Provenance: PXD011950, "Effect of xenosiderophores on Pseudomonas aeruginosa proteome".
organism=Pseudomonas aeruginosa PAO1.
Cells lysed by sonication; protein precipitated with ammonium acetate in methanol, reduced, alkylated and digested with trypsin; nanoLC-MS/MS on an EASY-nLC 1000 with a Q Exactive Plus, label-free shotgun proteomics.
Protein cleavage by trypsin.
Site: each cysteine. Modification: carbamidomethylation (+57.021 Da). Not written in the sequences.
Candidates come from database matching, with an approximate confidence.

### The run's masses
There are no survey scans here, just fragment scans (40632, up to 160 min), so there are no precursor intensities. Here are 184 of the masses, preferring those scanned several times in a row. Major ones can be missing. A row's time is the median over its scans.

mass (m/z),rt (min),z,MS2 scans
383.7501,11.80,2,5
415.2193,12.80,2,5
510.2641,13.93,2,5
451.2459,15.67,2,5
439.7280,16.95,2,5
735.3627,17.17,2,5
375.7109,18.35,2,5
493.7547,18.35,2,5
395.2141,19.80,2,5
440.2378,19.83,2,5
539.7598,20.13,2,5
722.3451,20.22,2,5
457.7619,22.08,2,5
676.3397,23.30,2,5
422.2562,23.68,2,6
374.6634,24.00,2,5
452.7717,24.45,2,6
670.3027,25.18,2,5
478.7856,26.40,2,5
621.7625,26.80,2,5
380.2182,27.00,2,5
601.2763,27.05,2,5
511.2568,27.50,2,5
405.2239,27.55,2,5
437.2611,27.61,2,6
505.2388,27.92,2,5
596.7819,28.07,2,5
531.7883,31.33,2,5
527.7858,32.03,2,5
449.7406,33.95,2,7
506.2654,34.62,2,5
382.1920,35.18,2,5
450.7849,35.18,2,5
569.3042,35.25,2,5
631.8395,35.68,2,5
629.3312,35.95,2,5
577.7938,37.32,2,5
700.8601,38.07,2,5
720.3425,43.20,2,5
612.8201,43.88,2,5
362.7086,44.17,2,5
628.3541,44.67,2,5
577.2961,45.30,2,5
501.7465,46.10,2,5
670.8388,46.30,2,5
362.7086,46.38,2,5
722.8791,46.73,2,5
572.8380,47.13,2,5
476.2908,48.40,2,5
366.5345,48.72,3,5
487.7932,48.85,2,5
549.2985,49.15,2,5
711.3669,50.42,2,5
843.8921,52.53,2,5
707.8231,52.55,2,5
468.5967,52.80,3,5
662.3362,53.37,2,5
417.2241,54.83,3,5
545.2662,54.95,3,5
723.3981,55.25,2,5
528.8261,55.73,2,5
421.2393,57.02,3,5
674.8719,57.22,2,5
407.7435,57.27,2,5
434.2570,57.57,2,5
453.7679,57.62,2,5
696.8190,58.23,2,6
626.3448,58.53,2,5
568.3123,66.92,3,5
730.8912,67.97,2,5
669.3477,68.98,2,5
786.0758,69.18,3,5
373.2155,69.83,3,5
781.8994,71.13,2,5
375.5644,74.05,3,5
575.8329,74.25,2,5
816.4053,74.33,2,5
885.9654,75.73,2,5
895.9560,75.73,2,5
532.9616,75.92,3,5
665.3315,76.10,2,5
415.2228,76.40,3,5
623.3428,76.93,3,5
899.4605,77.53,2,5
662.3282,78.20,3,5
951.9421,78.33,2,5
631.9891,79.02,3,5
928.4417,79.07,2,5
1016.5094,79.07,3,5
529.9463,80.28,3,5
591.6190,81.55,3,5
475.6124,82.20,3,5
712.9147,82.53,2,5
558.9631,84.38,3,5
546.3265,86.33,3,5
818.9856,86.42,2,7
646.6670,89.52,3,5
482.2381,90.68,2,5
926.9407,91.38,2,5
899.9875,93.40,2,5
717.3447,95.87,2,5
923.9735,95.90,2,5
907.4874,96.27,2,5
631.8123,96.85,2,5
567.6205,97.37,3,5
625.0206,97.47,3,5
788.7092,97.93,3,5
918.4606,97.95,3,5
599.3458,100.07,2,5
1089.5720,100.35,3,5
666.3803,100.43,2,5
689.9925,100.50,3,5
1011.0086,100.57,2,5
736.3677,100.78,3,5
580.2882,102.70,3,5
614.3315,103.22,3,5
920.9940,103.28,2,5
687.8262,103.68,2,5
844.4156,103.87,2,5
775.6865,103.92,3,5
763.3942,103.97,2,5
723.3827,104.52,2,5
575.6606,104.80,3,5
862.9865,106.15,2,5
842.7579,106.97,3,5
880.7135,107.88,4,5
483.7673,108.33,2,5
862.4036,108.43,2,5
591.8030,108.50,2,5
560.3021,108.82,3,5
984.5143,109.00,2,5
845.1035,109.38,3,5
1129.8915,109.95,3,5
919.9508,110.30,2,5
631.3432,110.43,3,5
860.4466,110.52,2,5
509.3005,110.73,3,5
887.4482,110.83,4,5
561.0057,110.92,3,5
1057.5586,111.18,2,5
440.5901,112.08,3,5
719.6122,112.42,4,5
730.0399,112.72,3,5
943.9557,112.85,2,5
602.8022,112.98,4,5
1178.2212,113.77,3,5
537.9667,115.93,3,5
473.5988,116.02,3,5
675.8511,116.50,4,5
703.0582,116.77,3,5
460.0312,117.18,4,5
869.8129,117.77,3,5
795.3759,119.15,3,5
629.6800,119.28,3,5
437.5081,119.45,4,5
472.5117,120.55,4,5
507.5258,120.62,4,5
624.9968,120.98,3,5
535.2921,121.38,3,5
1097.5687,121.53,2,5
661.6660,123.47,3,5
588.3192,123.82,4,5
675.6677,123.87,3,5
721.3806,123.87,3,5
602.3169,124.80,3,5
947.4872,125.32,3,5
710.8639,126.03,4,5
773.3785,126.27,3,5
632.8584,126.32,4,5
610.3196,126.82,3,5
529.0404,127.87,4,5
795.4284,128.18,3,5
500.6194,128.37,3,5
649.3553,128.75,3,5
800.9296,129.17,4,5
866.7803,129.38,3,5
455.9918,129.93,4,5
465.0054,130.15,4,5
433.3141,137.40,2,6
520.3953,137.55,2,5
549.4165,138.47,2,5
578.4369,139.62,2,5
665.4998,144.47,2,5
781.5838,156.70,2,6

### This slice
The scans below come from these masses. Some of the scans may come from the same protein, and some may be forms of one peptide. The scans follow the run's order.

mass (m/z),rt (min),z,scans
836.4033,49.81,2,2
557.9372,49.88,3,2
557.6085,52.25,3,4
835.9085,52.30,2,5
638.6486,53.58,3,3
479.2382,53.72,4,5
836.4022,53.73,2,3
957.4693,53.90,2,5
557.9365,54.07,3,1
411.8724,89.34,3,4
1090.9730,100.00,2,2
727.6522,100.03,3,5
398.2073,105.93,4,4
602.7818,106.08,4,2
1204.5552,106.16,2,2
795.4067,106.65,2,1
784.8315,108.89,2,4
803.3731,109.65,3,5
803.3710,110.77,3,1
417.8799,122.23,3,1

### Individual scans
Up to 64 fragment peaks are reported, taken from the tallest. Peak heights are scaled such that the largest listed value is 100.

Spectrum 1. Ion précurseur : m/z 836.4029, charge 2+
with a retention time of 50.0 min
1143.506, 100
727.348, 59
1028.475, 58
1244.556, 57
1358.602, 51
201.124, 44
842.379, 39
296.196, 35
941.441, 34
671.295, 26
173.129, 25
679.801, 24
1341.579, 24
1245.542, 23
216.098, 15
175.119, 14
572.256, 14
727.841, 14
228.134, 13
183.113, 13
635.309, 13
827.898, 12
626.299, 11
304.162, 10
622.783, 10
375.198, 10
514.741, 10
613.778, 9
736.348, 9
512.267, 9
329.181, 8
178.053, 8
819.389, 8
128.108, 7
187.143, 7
Top candidate: VTINTN[Deamidated]SVDTNHAER (very high, 99%)
Identified fragments:
  1143.506 y10
  727.348 y6
  1028.475 y9
  1244.556 y11
  1358.602 y12
  201.124 b2
  842.379 y7
  296.196 b3-H2O
  941.441 y8
  671.295 y12-NH3(2+)
  173.129 a2
  679.801 y12(2+)
  1341.579 y12-NH3
  216.098 int NT
  175.119 y1
  572.256 y10(2+)
  727.841 y13-NH3(2+)
  228.134 int IN
  183.113 b2-H2O
  827.898 precursor-NH3(2+)
  626.299 y5
  304.162 y2
  622.783 y11(2+)
  375.198 y3
  514.741 y9(2+)
  613.778 y11-H2O(2+)
  736.348 y13(2+)
  512.267 y4
  329.181 int TIN

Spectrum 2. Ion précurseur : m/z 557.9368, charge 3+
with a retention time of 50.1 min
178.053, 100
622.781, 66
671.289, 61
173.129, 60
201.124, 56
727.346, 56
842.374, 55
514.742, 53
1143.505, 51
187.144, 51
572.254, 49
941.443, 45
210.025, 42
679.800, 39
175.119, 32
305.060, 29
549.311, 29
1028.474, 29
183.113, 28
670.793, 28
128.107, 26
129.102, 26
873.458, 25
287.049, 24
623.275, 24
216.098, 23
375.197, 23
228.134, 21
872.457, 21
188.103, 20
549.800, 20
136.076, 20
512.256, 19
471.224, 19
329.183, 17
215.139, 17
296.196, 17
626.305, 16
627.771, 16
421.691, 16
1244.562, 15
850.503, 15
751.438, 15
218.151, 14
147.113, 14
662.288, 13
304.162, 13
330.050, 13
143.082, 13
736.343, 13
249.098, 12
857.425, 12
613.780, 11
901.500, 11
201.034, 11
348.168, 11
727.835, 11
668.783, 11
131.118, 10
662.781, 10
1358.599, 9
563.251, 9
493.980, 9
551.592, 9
Same neutral mass as scan 1, in a different charge state and at about the same time. Recurring here: that scan's y9(2+), y10, y10(2+), y11, y11(2+), y12, y12(2+) and y13(2+).
Top candidate: VTINTN[Deamidated]SVDTNHAER (very high, 99%)
Identified fragments:
  622.781 y11(2+)
  671.289 y12-NH3(2+)
  173.129 a2
  201.124 b2
  727.346 y6
  842.374 y7
  514.742 y9(2+)
  1143.505 y10
  187.144 int TI-CO
  572.254 y10(2+)
  941.443 y8
  679.800 y12(2+)
  175.119 y1
  1028.474 y9
  183.113 b2-H2O
  670.793 y12-H2O(2+)
  216.098 int NT
  375.197 y3
  228.134 int IN
  188.103 y3(2+)
  512.256 y4
  471.224 y8(2+)
  329.183 int TIN
  215.139 int TI
  296.196 b3-H2O
  626.305 y5
  421.691 y7(2+)
  1244.562 y11
  304.162 y2
  736.343 y13(2+)
  613.780 y11-H2O(2+)
  727.835 y13-NH3(2+)
  1358.599 y12
  563.251 y10-H2O(2+)

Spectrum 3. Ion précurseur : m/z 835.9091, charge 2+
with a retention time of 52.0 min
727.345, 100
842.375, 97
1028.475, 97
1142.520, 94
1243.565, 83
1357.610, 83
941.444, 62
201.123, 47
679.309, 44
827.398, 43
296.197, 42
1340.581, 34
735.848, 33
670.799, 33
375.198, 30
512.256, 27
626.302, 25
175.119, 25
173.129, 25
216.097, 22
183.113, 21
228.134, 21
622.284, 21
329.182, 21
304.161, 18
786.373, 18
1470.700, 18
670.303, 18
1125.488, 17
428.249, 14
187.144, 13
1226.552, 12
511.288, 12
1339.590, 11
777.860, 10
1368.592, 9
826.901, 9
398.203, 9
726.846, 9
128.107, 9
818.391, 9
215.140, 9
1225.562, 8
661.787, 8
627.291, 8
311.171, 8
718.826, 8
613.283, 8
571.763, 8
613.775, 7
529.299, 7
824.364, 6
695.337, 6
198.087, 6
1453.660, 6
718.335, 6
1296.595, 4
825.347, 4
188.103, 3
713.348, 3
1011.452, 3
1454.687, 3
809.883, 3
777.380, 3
Relative to scan 2, the neutral mass is about 0.98 Da lighter. Recurring here: that scan's y2, y3, y4, y5, y6, y7, y8 and y9. Shifted by that mass, divided by the ion's charge: scan 2's y10 to 1142.520, y10(2+) to 571.763, y11 to 1243.565, y11(2+) to 622.284, y12 to 1357.610.
Top candidate: VTINTNSVDTNHAER (very high, 99%)
Identified fragments:
  727.345 y6
  842.375 y7
  1028.475 y9
  1142.520 y10
  1243.565 y11
  1357.610 y12
  941.444 y8
  201.123 b2
  679.309 y12(2+)
  827.398 precursor-NH3(2+)
  296.197 b3-H2O
  1340.581 y12-NH3
  735.848 y13(2+)
  670.799 y12-NH3(2+)
  375.198 y3
  512.256 y4
  626.302 y5
  175.119 y1
  173.129 a2
  216.097 int NT
  183.113 b2-H2O
  228.134 int IN
  622.284 y11(2+)
  329.182 int TIN
  304.161 y2
  786.373 y14(2+)
  1470.700 y13
  670.303 y12-H2O(2+)
  1125.488 y10-NH3
  428.249 b4
  187.144 int TI-CO
  511.288 b5-H2O
  1339.590 y12-H2O
  777.860 y14-NH3(2+)
  826.901 precursor-H2O(2+)
  726.846 y13-H2O(2+)
  215.140 int TI
  1225.562 y11-H2O
  311.171 int TIN-H2O
  613.283 y11-H2O(2+)
  571.763 y10(2+)
  613.775 y11-NH3(2+)
  529.299 b5
  824.364 y7-H2O
  198.087 int NT-H2O
  1453.660 y13-NH3
  825.347 y7-NH3
  188.103 int NT-CO
  713.348 b7-NH3
  1011.452 y9-NH3

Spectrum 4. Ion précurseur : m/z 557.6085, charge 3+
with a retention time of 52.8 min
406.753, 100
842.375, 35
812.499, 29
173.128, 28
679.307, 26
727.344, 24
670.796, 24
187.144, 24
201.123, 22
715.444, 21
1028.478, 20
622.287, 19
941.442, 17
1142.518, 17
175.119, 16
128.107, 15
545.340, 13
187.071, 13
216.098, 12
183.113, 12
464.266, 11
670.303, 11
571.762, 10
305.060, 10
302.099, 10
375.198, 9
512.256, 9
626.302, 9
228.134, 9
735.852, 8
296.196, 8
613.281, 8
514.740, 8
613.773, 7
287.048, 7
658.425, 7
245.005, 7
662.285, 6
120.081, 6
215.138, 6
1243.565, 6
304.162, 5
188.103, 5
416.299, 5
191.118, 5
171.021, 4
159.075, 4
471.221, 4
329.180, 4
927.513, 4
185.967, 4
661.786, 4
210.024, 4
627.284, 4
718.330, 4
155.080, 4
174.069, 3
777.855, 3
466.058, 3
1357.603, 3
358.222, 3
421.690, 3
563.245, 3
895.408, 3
The same neutral mass as scan 3, in a different charge state. Recurring here: scan 3's y9, y10, y10(2+), y11, y11(2+), y12, y12(2+) and y13(2+).
Top candidate: VTINTNSVDTNHAER (very high, 99%)
Identified fragments:
  842.375 y7
  173.128 a2
  679.307 y12(2+)
  727.344 y6
  670.796 y12-NH3(2+)
  187.144 int TI-CO
  201.123 b2
  1028.478 y9
  622.287 y11(2+)
  941.442 y8
  1142.518 y10
  175.119 y1
  216.098 int NT
  183.113 b2-H2O
  670.303 y12-H2O(2+)
  571.762 y10(2+)
  375.198 y3
  512.256 y4
  626.302 y5
  228.134 int IN
  735.852 y13(2+)
  296.196 b3-H2O
  613.281 y11-H2O(2+)
  514.740 y9(2+)
  613.773 y11-NH3(2+)
  215.138 int TI
  1243.565 y11
  304.162 y2
  188.103 y3(2+)
  471.221 y8(2+)
  329.180 int TIN
  777.855 y14-NH3(2+)
  1357.603 y12
  421.690 y7(2+)
  563.245 y10-NH3(2+)

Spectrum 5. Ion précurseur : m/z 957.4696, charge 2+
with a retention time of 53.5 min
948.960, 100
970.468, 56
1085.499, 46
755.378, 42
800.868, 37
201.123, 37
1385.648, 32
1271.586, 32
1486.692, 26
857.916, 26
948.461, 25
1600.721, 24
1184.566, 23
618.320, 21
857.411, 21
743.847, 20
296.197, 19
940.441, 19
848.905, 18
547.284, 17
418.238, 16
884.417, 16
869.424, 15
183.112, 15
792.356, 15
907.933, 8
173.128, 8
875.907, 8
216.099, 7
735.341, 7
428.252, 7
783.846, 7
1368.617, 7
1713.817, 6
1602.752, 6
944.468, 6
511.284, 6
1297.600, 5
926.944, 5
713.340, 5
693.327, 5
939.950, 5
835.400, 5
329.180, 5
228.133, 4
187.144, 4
Compared with scan 4, the neutral mass is about 243.12 Da heavier. Recurring here: that scan's b2. Shifted by that mass: scan 4's y1 to 418.238 (y3 here), y2 to 547.284 (y4 here), y3 to 618.320 (y5 here), y4 to 755.378 (y6 here), y5 to 869.424 (y7 here).
Top candidate: VTINTNSVDTNHAERDK (very high, 99%)
Identified fragments:
  948.960 precursor-NH3(2+)
  970.468 y8
  1085.499 y9
  755.378 y6
  800.868 y14(2+)
  201.123 b2
  1385.648 y12
  1271.586 y11
  1486.692 y13
  857.916 y15(2+)+i
  948.461 precursor-H2O(2+)
  1600.721 y14
  1184.566 y10
  618.320 y5
  857.411 y15(2+)
  743.847 y13(2+)
  296.197 b3-H2O
  848.905 y15-NH3(2+)
  547.284 y4
  418.238 y3
  884.417 b16(2+)
  869.424 y7
  183.112 b2-H2O
  792.356 y14-NH3(2+)
  907.933 y16(2+)
  173.128 a2
  875.907 b16-NH3(2+)
  216.099 int NT
  735.341 y13-NH3(2+)
  428.252 b4
  1368.617 y12-NH3
  1713.817 y15
  944.468 b9
  511.284 b5-H2O
  713.340 b7-NH3
  693.327 y12(2+)
  329.180 int TIN
  228.133 int IN

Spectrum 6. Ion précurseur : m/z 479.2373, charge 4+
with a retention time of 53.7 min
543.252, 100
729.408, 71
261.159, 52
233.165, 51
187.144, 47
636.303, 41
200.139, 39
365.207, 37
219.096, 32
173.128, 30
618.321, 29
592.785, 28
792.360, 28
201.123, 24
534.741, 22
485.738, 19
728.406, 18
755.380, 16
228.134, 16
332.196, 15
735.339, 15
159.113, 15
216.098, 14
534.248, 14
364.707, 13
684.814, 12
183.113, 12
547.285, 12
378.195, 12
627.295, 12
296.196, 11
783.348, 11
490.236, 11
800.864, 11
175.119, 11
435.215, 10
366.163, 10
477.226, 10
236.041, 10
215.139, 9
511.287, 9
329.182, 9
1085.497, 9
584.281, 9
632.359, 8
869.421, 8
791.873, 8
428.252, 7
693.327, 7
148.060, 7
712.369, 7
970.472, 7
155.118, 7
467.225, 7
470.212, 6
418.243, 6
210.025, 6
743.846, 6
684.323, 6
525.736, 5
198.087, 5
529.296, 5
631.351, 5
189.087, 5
Same neutral mass as scan 5, in a different charge state and at about the same time. Shared peaks include that scan's y5, y6, y7, y8, y9, y12(2+), y13(2+) and y14(2+).
Top candidate: VTINTNSVDTNHAERDK (very high, 99%)
Identified fragments:
  543.252 y9(2+)
  187.144 int TI-CO
  636.303 y11(2+)
  200.139 int IN-CO
  173.128 a2
  618.321 y5
  592.785 y10(2+)
  792.360 y14-NH3(2+)
  201.123 b2
  534.741 y9-NH3(2+)
  485.738 y8(2+)
  755.380 y6
  228.134 int IN
  735.339 y13-NH3(2+)
  216.098 int NT
  534.248 y14(3+)
  684.814 y12-NH3(2+)
  183.113 b2-H2O
  547.285 y4
  378.195 y6(2+)
  627.295 y11-H2O(2+)
  296.196 b3-H2O
  800.864 y14(2+)
  435.215 y7(2+)
  477.226 y8-NH3(2+)
  215.139 int TI
  511.287 b5-H2O
  329.182 int TIN
  1085.497 y9
  584.281 y10-NH3(2+)
  869.421 y7
  791.873 y14-H2O(2+)
  428.252 b4
  693.327 y12(2+)
  712.369 b7-H2O
  970.472 y8
  418.243 y3
  743.846 y13(2+)
  684.323 b13(2+)
  198.087 int NT-H2O
  529.296 b5

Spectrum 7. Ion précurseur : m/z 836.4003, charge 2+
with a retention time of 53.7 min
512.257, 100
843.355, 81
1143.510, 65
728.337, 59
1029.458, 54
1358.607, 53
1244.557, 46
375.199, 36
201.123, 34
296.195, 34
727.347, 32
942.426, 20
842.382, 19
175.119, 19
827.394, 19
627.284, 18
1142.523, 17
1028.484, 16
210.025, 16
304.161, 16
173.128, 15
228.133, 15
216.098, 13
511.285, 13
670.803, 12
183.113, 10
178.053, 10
Same neutral mass as scan 2, in a different charge state, but 4 min later. A modification may sit on another residue here, which would move the fragments between the two sites. Recurring here: scan 2's b2, y1, y2, y3, y4, y10 and y11.
Top candidate: VTINTNSVDTN[Deamidated]HAER (very high, 99%)
Identified fragments:
  512.257 y4
  843.355 y7
  1143.510 y10
  728.337 y6
  1029.458 y9
  1244.557 y11
  375.199 y3
  201.123 b2
  296.195 b3-H2O
  942.426 y8
  175.119 y1
  827.394 precursor-H2O(2+)
  627.284 y5
  1142.523 b11-H2O
  1028.484 b10-NH3
  304.161 y2
  173.128 a2
  228.133 int IN
  216.098 int NT
  511.285 b5-H2O
  183.113 b2-H2O

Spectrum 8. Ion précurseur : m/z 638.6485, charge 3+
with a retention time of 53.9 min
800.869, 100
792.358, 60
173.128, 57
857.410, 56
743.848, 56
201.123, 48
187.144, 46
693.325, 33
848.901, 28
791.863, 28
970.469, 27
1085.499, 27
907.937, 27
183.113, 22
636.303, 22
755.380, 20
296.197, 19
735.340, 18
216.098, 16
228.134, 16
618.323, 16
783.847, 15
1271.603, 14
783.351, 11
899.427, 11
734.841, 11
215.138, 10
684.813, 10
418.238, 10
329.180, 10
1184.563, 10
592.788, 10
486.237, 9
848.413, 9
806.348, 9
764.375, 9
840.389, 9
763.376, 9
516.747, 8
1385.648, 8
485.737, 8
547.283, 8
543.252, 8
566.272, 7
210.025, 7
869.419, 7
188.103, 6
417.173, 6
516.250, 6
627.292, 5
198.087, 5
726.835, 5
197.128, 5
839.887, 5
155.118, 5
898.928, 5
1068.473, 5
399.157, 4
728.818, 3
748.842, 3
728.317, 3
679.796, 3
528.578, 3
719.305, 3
The same neutral mass as scan 5, at another charge and at about the same time. Shared peaks include that scan's y10, y11, y12, y12(2+), y13(2+), y14(2+), y15(2+) and y16(2+).
Top candidate: VTINTNSVDTNHAERDK (very high, 99%)
Identified fragments:
  800.869 y14(2+)
  792.358 y14-NH3(2+)
  173.128 a2
  857.410 y15(2+)
  743.848 y13(2+)
  201.123 b2
  187.144 int TI-CO
  693.325 y12(2+)
  848.901 y15-NH3(2+)
  791.863 y14-H2O(2+)
  970.469 y8
  1085.499 y9
  907.937 y16(2+)
  183.113 b2-H2O
  636.303 y11(2+)
  755.380 y6
  296.197 b3-H2O
  735.340 y13-NH3(2+)
  216.098 int NT
  228.134 int IN
  618.323 y5
  1271.603 y11
  899.427 y16-NH3(2+)
  734.841 y13-H2O(2+)
  215.138 int TI
  684.813 y12-NH3(2+)
  418.238 y3
  329.180 int TIN
  1184.563 y10
  592.788 y10(2+)
  486.237 y8(2+)+i
  848.413 y15-H2O(2+)
  1385.648 y12
  485.737 y8(2+)
  547.283 y4
  543.252 y9(2+)
  869.419 y7
  188.103 int NT-CO
  417.173 int NTNS
  627.292 y11-H2O(2+)
  198.087 int NT-H2O
  197.128 int TI-H2O
  898.928 y16-H2O(2+)
  1068.473 y9-NH3

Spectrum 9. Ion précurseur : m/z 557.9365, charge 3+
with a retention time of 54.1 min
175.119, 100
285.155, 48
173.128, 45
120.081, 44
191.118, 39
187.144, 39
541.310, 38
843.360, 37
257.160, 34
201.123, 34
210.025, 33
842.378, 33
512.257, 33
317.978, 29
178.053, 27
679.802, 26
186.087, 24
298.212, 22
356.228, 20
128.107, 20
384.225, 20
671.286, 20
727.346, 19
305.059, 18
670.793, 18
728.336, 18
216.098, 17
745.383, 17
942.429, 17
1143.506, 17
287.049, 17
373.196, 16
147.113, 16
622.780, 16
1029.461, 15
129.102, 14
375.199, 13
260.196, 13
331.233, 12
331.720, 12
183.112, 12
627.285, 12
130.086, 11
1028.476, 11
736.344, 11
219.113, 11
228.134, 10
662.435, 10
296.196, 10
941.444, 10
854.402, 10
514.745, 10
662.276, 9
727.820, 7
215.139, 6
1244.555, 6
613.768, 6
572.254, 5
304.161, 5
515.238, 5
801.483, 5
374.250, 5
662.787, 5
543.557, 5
Same precursor as scan 2, but 4 min later. A modification may sit on another residue here, which would move the fragments between the two sites. Recurring here: that scan's y3, y4, y10, y10(2+), y11, y11(2+), y12(2+) and y13(2+).
Top candidate: VTINTNSVDTN[Deamidated]HAER (very high, 98%)
Identified fragments:
  175.119 y1
  173.128 a2
  187.144 int TI-CO
  843.360 y7
  201.123 b2
  512.257 y4
  679.802 y12(2+)
  671.286 y12-NH3(2+)
  727.346 y13-H2O(2+)
  670.793 y12-H2O(2+)
  728.336 y6
  216.098 int NT
  942.429 y8
  1143.506 y10
  622.780 y11(2+)
  1029.461 y9
  375.199 y3
  183.112 b2-H2O
  627.285 y5
  736.344 y13(2+)
  228.134 int IN
  296.196 b3-H2O
  215.139 int TI
  1244.555 y11
  613.768 y11-H2O(2+)
  572.254 y10(2+)
  304.161 y2
  515.238 y9(2+)

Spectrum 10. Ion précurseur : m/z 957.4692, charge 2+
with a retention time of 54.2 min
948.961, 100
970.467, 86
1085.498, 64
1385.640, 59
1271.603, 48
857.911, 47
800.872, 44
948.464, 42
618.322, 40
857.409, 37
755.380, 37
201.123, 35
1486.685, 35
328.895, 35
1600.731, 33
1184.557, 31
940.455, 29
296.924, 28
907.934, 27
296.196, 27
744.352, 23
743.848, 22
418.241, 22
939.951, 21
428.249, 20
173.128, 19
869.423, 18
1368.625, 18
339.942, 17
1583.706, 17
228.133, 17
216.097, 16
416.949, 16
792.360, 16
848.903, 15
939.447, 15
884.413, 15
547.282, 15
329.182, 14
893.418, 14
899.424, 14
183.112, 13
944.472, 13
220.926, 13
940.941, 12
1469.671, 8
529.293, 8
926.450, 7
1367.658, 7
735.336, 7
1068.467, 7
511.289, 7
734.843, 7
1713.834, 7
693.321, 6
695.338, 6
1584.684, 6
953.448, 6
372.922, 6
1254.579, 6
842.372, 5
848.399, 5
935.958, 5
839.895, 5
The same neutral mass as scan 8, at another charge and at about the same time. Recurring here: that scan's y10, y11, y12, y12(2+), y13(2+), y14(2+), y15(2+) and y16(2+).
Top candidate: VTINTNSVDTNHAERDK (very high, 99%)
Identified fragments:
  948.961 precursor-NH3(2+)
  970.467 y8
  1085.498 y9
  1385.640 y12
  1271.603 y11
  857.911 y15(2+)+i
  800.872 y14(2+)
  948.464 precursor-H2O(2+)
  618.322 y5
  857.409 y15(2+)
  755.380 y6
  201.123 b2
  1486.685 y13
  1600.731 y14
  1184.557 y10
  907.934 y16(2+)
  296.196 b3-H2O
  744.352 y13(2+)+i
  743.848 y13(2+)
  418.241 y3
  428.249 b4
  173.128 a2
  869.423 y7
  1368.625 y12-NH3
  1583.706 y14-NH3
  228.133 int IN
  216.097 int NT
  792.360 y14-NH3(2+)
  848.903 y15-NH3(2+)
  884.413 b16(2+)
  547.282 y4
  329.182 int TIN
  899.424 y16-NH3(2+)
  183.112 b2-H2O
  944.472 b9
  1469.671 y13-NH3
  529.293 b5
  926.450 b9-H2O
  1367.658 b13
  735.336 y13-NH3(2+)
  1068.467 y9-NH3
  511.289 b5-H2O
  734.843 y13-H2O(2+)
  1713.834 y15
  693.321 y12(2+)
  953.448 y8-NH3
  1254.579 y11-NH3
  848.399 y15-H2O(2+)

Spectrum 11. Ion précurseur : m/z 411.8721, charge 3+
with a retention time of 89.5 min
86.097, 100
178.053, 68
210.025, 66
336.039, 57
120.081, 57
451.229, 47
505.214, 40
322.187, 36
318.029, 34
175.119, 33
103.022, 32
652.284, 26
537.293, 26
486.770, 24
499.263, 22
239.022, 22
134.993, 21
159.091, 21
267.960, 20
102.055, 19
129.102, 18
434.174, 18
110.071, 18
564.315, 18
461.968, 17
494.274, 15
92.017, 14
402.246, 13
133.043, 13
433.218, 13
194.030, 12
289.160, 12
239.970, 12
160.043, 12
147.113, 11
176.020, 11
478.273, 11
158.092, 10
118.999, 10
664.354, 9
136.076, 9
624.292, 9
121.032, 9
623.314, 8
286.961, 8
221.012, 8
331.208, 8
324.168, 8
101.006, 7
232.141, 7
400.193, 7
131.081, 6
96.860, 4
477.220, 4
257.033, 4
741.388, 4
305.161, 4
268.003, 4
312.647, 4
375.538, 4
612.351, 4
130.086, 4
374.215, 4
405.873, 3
Top candidate: EGQHAFIEFR (high, 85%)
Identified fragments:
  86.097 imm. L/I
  120.081 imm. F
  451.229 y3
  505.214 b5-H2O
  322.187 y2
  175.119 y1
  652.284 b6-H2O
  102.055 a1
  434.174 b4-H2O
  110.071 imm. H
  564.315 y4
  433.218 y3-H2O
  158.092 y1-NH3
  305.161 y2-NH3
  405.873 precursor-H2O(3+)

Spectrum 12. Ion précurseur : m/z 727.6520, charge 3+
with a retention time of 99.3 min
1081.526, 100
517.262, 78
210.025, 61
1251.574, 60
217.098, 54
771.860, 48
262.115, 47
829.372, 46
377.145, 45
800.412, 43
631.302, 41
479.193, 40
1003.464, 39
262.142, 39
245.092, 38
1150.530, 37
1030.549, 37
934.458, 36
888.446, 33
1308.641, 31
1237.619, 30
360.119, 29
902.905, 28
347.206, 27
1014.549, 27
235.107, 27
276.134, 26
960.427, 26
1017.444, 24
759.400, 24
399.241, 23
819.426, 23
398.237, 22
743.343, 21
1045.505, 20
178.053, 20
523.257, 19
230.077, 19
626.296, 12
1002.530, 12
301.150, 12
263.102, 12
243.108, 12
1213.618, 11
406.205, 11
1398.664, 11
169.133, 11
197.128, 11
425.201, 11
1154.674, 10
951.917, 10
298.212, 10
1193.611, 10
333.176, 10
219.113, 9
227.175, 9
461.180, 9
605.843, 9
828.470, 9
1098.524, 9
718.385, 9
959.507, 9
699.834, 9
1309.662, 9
Top candidate: FNDFDGSFTFDEKNPSADK (very high, 99%)
Identified fragments:
  517.262 y5
  1251.574 y11
  217.098 int SF-H2O
  771.860 y14(2+)
  262.115 b2
  829.372 y15(2+)
  377.145 b3
  631.302 y6
  1003.464 y9
  262.142 y2
  245.092 b2-NH3
  1150.530 y10
  888.446 y8
  360.119 b3-NH3
  902.905 y16(2+)
  235.107 int SF
  960.427 y17(2+)
  1017.444 y18(2+)
  759.400 y7
  743.343 y13(2+)
  230.077 int ND
  626.296 y11(2+)
  263.102 int DF
  1398.664 y12
  951.917 y17-NH3(2+)
  333.176 y3
  699.834 y12(2+)

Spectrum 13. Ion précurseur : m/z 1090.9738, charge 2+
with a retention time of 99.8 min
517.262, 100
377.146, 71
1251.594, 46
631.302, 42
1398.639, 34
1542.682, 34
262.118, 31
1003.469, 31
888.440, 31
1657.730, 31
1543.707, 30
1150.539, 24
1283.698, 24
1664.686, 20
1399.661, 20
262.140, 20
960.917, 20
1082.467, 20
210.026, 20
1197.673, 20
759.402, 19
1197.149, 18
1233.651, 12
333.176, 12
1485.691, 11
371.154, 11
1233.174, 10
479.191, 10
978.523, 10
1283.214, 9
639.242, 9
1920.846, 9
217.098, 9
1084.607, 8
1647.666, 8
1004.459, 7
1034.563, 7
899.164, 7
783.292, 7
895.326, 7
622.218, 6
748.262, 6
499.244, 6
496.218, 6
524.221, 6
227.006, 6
The same neutral mass as scan 12, at another charge and at about the same time. Recurring here: scan 12's y5, y6, y7, y8, y9, y10, y11 and y12.
Top candidate: FNDFDGSFTFDEKNPSADK (very high, 99%)
Identified fragments:
  517.262 y5
  377.146 b3
  1251.594 y11
  631.302 y6
  1398.639 y12
  1542.682 y14
  262.118 b2
  1003.469 y9
  888.440 y8
  1657.730 y15
  1150.539 y10
  1664.686 b14
  262.140 y2
  1082.467 precursor-NH3(2+)
  759.402 y7
  333.176 y3
  1485.691 y13
  371.154 int PSAD
  639.242 b5
  1647.666 b14-NH3
  783.292 b7
  622.218 b5-NH3
  499.244 y5-H2O
  496.218 a4
  524.221 b4

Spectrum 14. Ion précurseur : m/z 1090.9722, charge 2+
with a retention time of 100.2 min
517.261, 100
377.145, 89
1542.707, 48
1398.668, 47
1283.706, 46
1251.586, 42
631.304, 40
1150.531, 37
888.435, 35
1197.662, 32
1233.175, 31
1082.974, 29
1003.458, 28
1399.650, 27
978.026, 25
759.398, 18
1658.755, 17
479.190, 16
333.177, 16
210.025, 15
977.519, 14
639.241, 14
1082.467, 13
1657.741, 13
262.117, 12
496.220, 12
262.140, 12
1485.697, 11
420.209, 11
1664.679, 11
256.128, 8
Same precursor as scan 13 and at about the same time. Recurring here: scan 13's y8, y9, y10, y11, y12, y13, y14 and y15.
Top candidate: FNDFDGSFTFDEKNPSADK (very high, 99%)
Identified fragments:
  517.261 y5
  377.145 b3
  1542.707 y14
  1398.668 y12
  1251.586 y11
  631.304 y6
  1150.531 y10
  888.435 y8
  1082.974 precursor-NH3(2+)+i
  1003.458 y9
  759.398 y7
  1658.755 y15+i
  333.177 y3
  639.241 b5
  1082.467 precursor-NH3(2+)
  1657.741 y15
  262.117 b2
  262.140 y2
  1485.697 y13
  420.209 y4
  1664.679 b14
  256.128 int PSA

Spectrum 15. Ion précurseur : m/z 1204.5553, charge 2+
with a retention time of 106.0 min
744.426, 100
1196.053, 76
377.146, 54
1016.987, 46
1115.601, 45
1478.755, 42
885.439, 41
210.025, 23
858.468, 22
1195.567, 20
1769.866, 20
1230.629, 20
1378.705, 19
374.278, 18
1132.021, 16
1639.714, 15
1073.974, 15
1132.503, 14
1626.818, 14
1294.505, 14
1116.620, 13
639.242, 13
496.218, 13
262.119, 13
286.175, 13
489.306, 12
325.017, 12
Relative to scan 12, the neutral mass is about 227.16 Da heavier. Recurring here: that scan's b2 and b3. Moved by the same mass: that scan's y2 to 489.306 (y4 here), y5 to 744.426 (y7 here), y6 to 858.468 (y8 here), y8 to 1115.601 (y10 here), y9 to 1230.629 (y11 here).
Top candidate: FNDFDGSFTFDEKNPSADKVK (very high, 99%)
Identified fragments:
  744.426 y7
  1196.053 precursor-NH3(2+)
  377.146 b3
  1115.601 y10
  1478.755 y13
  885.439 y16(2+)
  858.468 y8
  1195.567 precursor-H2O(2+)
  1769.866 y16
  1230.629 y11
  374.278 y3
  639.242 b5
  262.119 b2
  489.306 y4

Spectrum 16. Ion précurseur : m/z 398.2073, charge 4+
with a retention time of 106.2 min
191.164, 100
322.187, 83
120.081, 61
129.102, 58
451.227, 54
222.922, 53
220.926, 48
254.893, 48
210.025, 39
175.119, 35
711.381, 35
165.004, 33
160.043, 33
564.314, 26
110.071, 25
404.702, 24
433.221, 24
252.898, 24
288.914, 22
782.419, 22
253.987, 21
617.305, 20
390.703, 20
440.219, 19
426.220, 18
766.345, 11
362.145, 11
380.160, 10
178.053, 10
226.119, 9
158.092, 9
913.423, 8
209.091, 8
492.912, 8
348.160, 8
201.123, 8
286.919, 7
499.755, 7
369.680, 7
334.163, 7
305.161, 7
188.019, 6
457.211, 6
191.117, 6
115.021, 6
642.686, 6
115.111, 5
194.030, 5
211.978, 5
Relative to scan 11, this peptide measures about 356.21 Da heavier. The peaks in common include that scan's y1, y2, y3 and y4.
Top candidate: IDKEGQHAFIEFR (very high, 99%)
Identified fragments:
  322.187 y2
  120.081 imm. F
  451.227 y3
  175.119 y1
  711.381 y5
  564.314 y4
  110.071 imm. H
  404.702 b7(2+)
  433.221 y3-H2O
  782.419 y6
  617.305 y10(2+)
  440.219 b8(2+)
  226.119 y3(2+)
  158.092 y1-NH3
  492.912 y12(3+)
  201.123 a2
  305.161 y2-NH3

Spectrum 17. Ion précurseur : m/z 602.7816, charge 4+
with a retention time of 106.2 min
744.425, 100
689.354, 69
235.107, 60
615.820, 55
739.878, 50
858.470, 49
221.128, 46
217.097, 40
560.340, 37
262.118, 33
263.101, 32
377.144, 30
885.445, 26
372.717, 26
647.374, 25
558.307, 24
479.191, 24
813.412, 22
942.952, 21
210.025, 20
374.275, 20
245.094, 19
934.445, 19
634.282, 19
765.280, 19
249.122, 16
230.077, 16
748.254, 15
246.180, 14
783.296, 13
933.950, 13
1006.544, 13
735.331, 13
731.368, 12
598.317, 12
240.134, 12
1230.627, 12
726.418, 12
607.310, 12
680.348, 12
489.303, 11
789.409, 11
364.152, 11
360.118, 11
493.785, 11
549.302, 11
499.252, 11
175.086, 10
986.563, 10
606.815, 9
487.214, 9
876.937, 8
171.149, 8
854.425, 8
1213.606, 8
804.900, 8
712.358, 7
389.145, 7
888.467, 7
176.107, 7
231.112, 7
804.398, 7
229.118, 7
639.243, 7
The same neutral mass as scan 15, at another charge and at about the same time. Shared peaks include that scan's b3, b5, y3, y4, y7, y8, y11 and y16(2+).
Top candidate: FNDFDGSFTFDEKNPSADKVK (very high, 99%)
Identified fragments:
  744.425 y7
  689.354 y12(2+)
  235.107 int SF
  615.820 y11(2+)
  739.878 y13(2+)
  858.470 y8
  221.128 int FT-CO
  217.097 int SF-H2O
  560.340 y5
  262.118 b2
  263.101 int DF
  377.144 b3
  885.445 y16(2+)
  372.717 y7(2+)
  647.374 y6
  558.307 y10(2+)
  813.412 y14(2+)
  942.952 y17(2+)
  374.275 y3
  245.094 b2-NH3
  934.445 y17-NH3(2+)
  765.280 b7-H2O
  249.122 int FT
  230.077 int ND
  246.180 y2
  783.296 b7
  933.950 y17-H2O(2+)
  731.368 y13-NH3(2+)
  598.317 int PSADKV
  1230.627 y11
  726.418 y7-H2O
  607.310 y11-NH3(2+)
  680.348 y12-H2O(2+)
  489.303 y4
  364.152 int TFD
  360.118 b3-NH3
  493.785 y9(2+)
  549.302 y10-H2O(2+)
  499.252 int PSADK
  986.563 y9
  606.815 y11-H2O(2+)
  487.214 int DEKN
  1213.606 y11-NH3
  804.900 y14-NH3(2+)
  231.112 int FT-H2O
  639.243 b5

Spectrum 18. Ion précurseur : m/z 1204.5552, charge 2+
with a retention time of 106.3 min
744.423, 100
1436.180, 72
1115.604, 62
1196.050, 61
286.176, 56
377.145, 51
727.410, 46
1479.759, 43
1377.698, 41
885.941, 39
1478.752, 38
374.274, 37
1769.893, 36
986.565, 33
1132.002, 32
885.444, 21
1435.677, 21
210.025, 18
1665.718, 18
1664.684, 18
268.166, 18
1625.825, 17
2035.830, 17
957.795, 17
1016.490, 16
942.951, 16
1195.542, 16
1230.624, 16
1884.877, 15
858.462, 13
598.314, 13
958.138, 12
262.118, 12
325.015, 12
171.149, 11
Same precursor as scan 15 and at about the same time. The peaks in common include that scan's y3, y7, y8, y10, y11, y13, y16 and y16(2+).
Top candidate: FNDFDGSFTFDEKNPSADKVK (very high, 99%)
Identified fragments:
  744.423 y7
  1115.604 y10
  1196.050 precursor-NH3(2+)
  377.145 b3
  727.410 y7-NH3
  1479.759 y13+i
  1377.698 y12
  885.941 y16(2+)+i
  1478.752 y13
  374.274 y3
  1769.893 y16
  986.565 y9
  885.444 y16(2+)
  1664.684 b14
  1625.825 y14
  1016.490 y18(2+)
  942.951 y17(2+)
  1195.542 precursor-H2O(2+)
  1230.624 y11
  1884.877 y17
  858.462 y8
  598.314 int PSADKV
  262.118 b2

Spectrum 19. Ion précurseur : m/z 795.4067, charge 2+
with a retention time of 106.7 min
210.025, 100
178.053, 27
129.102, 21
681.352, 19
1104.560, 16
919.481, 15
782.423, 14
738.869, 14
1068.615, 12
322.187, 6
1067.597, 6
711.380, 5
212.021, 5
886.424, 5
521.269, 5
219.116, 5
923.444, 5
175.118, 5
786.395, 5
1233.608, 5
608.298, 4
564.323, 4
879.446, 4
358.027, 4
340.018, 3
Same neutral mass as scan 16, in a different charge state and at about the same time. Shared peaks include scan 16's y1, y2, y4, y5 and y6.
Top candidate: IDKEGQHAFIEFR (very high, 99%)
Identified fragments:
  681.352 y11(2+)
  1104.560 y9
  919.481 y7
  782.423 y6
  738.869 y12(2+)
  322.187 y2
  711.380 y5
  175.118 y1
  786.395 precursor-H2O(2+)
  1233.608 y10
  608.298 y10-H2O(2+)
  564.323 y4
  879.446 b8

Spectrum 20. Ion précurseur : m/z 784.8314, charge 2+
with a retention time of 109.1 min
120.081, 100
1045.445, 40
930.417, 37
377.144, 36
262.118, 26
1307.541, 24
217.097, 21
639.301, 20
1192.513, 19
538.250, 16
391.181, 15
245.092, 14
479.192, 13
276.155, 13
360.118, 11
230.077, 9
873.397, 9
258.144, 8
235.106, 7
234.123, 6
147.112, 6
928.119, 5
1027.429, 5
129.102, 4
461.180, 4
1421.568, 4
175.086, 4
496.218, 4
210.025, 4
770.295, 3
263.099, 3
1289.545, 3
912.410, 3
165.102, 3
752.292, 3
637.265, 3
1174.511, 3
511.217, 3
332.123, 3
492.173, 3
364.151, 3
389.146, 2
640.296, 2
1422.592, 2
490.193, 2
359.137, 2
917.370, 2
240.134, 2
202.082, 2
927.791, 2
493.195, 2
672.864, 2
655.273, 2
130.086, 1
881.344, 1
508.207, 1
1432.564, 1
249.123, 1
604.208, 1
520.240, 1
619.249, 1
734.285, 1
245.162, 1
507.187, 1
Relative to scan 14, this peptide measures about 612.28 Da lighter. Shared peaks include that scan's b2 and b3. Moved by the same mass: that scan's y7 to 147.112 (y1 here), y8 to 276.155 (y2 here), y9 to 391.181 (y3 here), y10 to 538.250 (y4 here), y11 to 639.301 (y5 here).
Top candidate: FNDFDGSFTFDEK (very high, 99%)
Identified fragments:
  120.081 imm. F
  1045.445 y9
  930.417 y8
  377.144 b3
  262.118 b2
  1307.541 y11
  217.097 int SF-H2O
  639.301 y5
  1192.513 y10
  538.250 y4
  391.181 y3
  245.092 b2-NH3
  276.155 y2
  360.118 b3-NH3
  230.077 int ND
  873.397 y7
  258.144 y2-H2O
  235.106 int SF
  234.123 a2
  147.112 y1
  1027.429 y9-H2O
  129.102 y1-H2O
  912.410 y8-H2O
  1174.511 y10-H2O
  511.217 int FTFD
  492.173 int NDFD
  364.151 int TFD
  359.137 b3-H2O
  202.082 int ND-CO
  493.195 int TFDE
  130.086 y1-NH3
  249.123 int FT
  520.240 y4-H2O
  507.187 b4-NH3

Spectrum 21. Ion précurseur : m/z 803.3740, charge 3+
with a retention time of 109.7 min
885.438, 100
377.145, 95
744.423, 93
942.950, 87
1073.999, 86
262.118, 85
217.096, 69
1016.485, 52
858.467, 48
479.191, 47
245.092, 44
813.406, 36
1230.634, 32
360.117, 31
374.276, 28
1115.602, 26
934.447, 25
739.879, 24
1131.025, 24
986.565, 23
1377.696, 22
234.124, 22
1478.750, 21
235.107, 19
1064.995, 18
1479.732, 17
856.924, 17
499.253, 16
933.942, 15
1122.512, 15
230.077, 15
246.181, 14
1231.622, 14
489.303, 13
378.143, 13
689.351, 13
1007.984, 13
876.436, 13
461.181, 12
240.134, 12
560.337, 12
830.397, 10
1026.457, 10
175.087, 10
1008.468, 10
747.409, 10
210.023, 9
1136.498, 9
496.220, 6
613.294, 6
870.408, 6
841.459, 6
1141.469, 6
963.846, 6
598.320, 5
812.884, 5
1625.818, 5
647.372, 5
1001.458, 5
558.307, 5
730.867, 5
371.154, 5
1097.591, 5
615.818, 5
The same neutral mass as scan 17, at another charge, but 3 min later. Recurring here: scan 17's y10(2+), y11, y11(2+), y12(2+), y13(2+), y14(2+), y16(2+) and y17(2+).
Top candidate: FNDFDGSFTFDEKNPSADKVK (very high, 99%)
Identified fragments:
  885.438 y16(2+)
  377.145 b3
  744.423 y7
  942.950 y17(2+)
  1073.999 y19(2+)
  262.118 b2
  217.096 int SF-H2O
  1016.485 y18(2+)
  858.467 y8
  245.092 b2-NH3
  813.406 y14(2+)
  1230.634 y11
  360.117 b3-NH3
  374.276 y3
  1115.602 y10
  934.447 y17-NH3(2+)
  739.879 y13(2+)
  1131.025 y20(2+)
  986.565 y9
  1377.696 y12
  234.124 a2
  1478.750 y13
  235.107 int SF
  1064.995 y19-H2O(2+)
  856.924 y15(2+)
  499.253 int PSADK
  933.942 y17-H2O(2+)
  230.077 int ND
  246.181 y2
  489.303 y4
  689.351 y12(2+)
  1007.984 y18-NH3(2+)
  876.436 y16-H2O(2+)
  560.337 y5
  598.320 int PSADKV
  1625.818 y14
  647.372 y6
  558.307 y10(2+)
  730.867 y13-H2O(2+)
  371.154 int PSAD
  1097.591 y10-H2O
  615.818 y11(2+)

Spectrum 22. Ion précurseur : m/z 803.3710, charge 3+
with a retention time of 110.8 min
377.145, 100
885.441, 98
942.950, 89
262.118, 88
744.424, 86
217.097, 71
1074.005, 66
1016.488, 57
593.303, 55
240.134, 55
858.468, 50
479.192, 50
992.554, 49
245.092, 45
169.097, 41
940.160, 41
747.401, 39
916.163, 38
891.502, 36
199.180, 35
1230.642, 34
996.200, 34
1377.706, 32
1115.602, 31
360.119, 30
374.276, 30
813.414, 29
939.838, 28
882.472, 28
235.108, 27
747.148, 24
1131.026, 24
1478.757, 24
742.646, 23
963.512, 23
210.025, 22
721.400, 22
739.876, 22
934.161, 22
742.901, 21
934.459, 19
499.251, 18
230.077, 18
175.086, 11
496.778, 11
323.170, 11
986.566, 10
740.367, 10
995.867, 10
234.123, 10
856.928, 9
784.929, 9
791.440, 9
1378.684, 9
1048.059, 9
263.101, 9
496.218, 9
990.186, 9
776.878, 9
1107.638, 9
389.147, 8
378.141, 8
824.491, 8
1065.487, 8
Same neutral mass as scan 18, at another charge, but 4 min later. Recurring here: scan 18's y9, y10, y11, y12, y13, y16(2+), y17(2+) and y18(2+).
Top candidate: FNDFDGSFTFDEKNPSADKVK (very high, 99%)
Identified fragments:
  377.145 b3
  885.441 y16(2+)
  942.950 y17(2+)
  262.118 b2
  744.424 y7
  217.097 int SF-H2O
  1074.005 y19(2+)
  1016.488 y18(2+)
  858.468 y8
  245.092 b2-NH3
  1230.642 y11
  1377.706 y12
  1115.602 y10
  360.119 b3-NH3
  374.276 y3
  813.414 y14(2+)
  235.108 int SF
  1131.026 y20(2+)
  1478.757 y13
  739.876 y13(2+)
  499.251 int PSADK
  230.077 int ND
  986.566 y9
  234.123 a2
  856.928 y15(2+)
  263.101 int DF
  1065.487 y19-NH3(2+)

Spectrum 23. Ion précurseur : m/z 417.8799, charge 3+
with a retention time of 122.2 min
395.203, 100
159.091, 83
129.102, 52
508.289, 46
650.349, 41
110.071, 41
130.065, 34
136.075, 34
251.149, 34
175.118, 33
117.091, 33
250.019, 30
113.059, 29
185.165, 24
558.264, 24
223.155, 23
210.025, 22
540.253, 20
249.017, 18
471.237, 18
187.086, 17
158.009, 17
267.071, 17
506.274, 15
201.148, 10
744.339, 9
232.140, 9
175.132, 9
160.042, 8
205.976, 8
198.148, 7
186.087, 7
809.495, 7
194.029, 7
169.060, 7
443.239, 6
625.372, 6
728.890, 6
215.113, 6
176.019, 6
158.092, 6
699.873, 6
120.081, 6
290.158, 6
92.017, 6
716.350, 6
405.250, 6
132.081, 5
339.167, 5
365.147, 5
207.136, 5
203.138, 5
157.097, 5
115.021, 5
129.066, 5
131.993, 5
Top candidate: HLGYSWLYGR (very high, 99%)
Identified fragments:
  395.203 y3
  159.091 imm. W
  508.289 y4
  110.071 imm. H
  136.075 imm. Y
  251.149 b2
  175.118 y1
  558.264 b5
  223.155 a2
  540.253 b5-H2O
  471.237 b4
  744.339 b6
  232.140 y2
  443.239 a4
  215.113 y2-NH3
  158.092 y1-NH3
  290.158 b3-H2O
  716.350 a6

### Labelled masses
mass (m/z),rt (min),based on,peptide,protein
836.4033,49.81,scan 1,VTINTN[Deamidated]SVDTNHAER,PA0423
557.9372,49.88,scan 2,VTINTN[Deamidated]SVDTNHAER,PA0423
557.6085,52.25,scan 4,VTINTNSVDTNHAER,PA0423
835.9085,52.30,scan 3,VTINTNSVDTNHAER,PA0423
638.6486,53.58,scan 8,VTINTNSVDTNHAERDK,PA0423
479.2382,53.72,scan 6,VTINTNSVDTNHAERDK,PA0423
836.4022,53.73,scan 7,VTINTNSVDTN[Deamidated]HAER,PA0423
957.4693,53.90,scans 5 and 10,VTINTNSVDTNHAERDK,PA0423
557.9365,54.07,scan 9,VTINTNSVDTN[Deamidated]HAER,PA0423
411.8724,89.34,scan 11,EGQHAFIEFR,PA0423
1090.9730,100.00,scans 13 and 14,FNDFDGSFTFDEKNPSADK,PA0423
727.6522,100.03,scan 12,FNDFDGSFTFDEKNPSADK,PA0423
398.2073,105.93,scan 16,IDKEGQHAFIEFR,PA0423
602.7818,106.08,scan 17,FNDFDGSFTFDEKNPSADKVK,PA0423
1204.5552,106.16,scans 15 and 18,FNDFDGSFTFDEKNPSADKVK,PA0423
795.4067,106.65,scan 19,IDKEGQHAFIEFR,PA0423
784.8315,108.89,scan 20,FNDFDGSFTFDEK,PA0423
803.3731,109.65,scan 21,FNDFDGSFTFDEKNPSADKVK,PA0423
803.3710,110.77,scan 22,FNDFDGSFTFDEKNPSADKVK,PA0423
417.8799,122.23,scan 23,HLGYSWLYGR,PA0423

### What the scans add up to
- Scans 1, 2, 3, 4, 5, 6, 7, 8, 9, 10, 11, 12, 13, 14, 15, 16, 17, 18, 19, 20, 21, 22 and 23: 8 peptides of UPF0312 protein PA0423 (PA0423, Q9I690). These scans cover residues 28-40 and 43-90 of its 191 residues.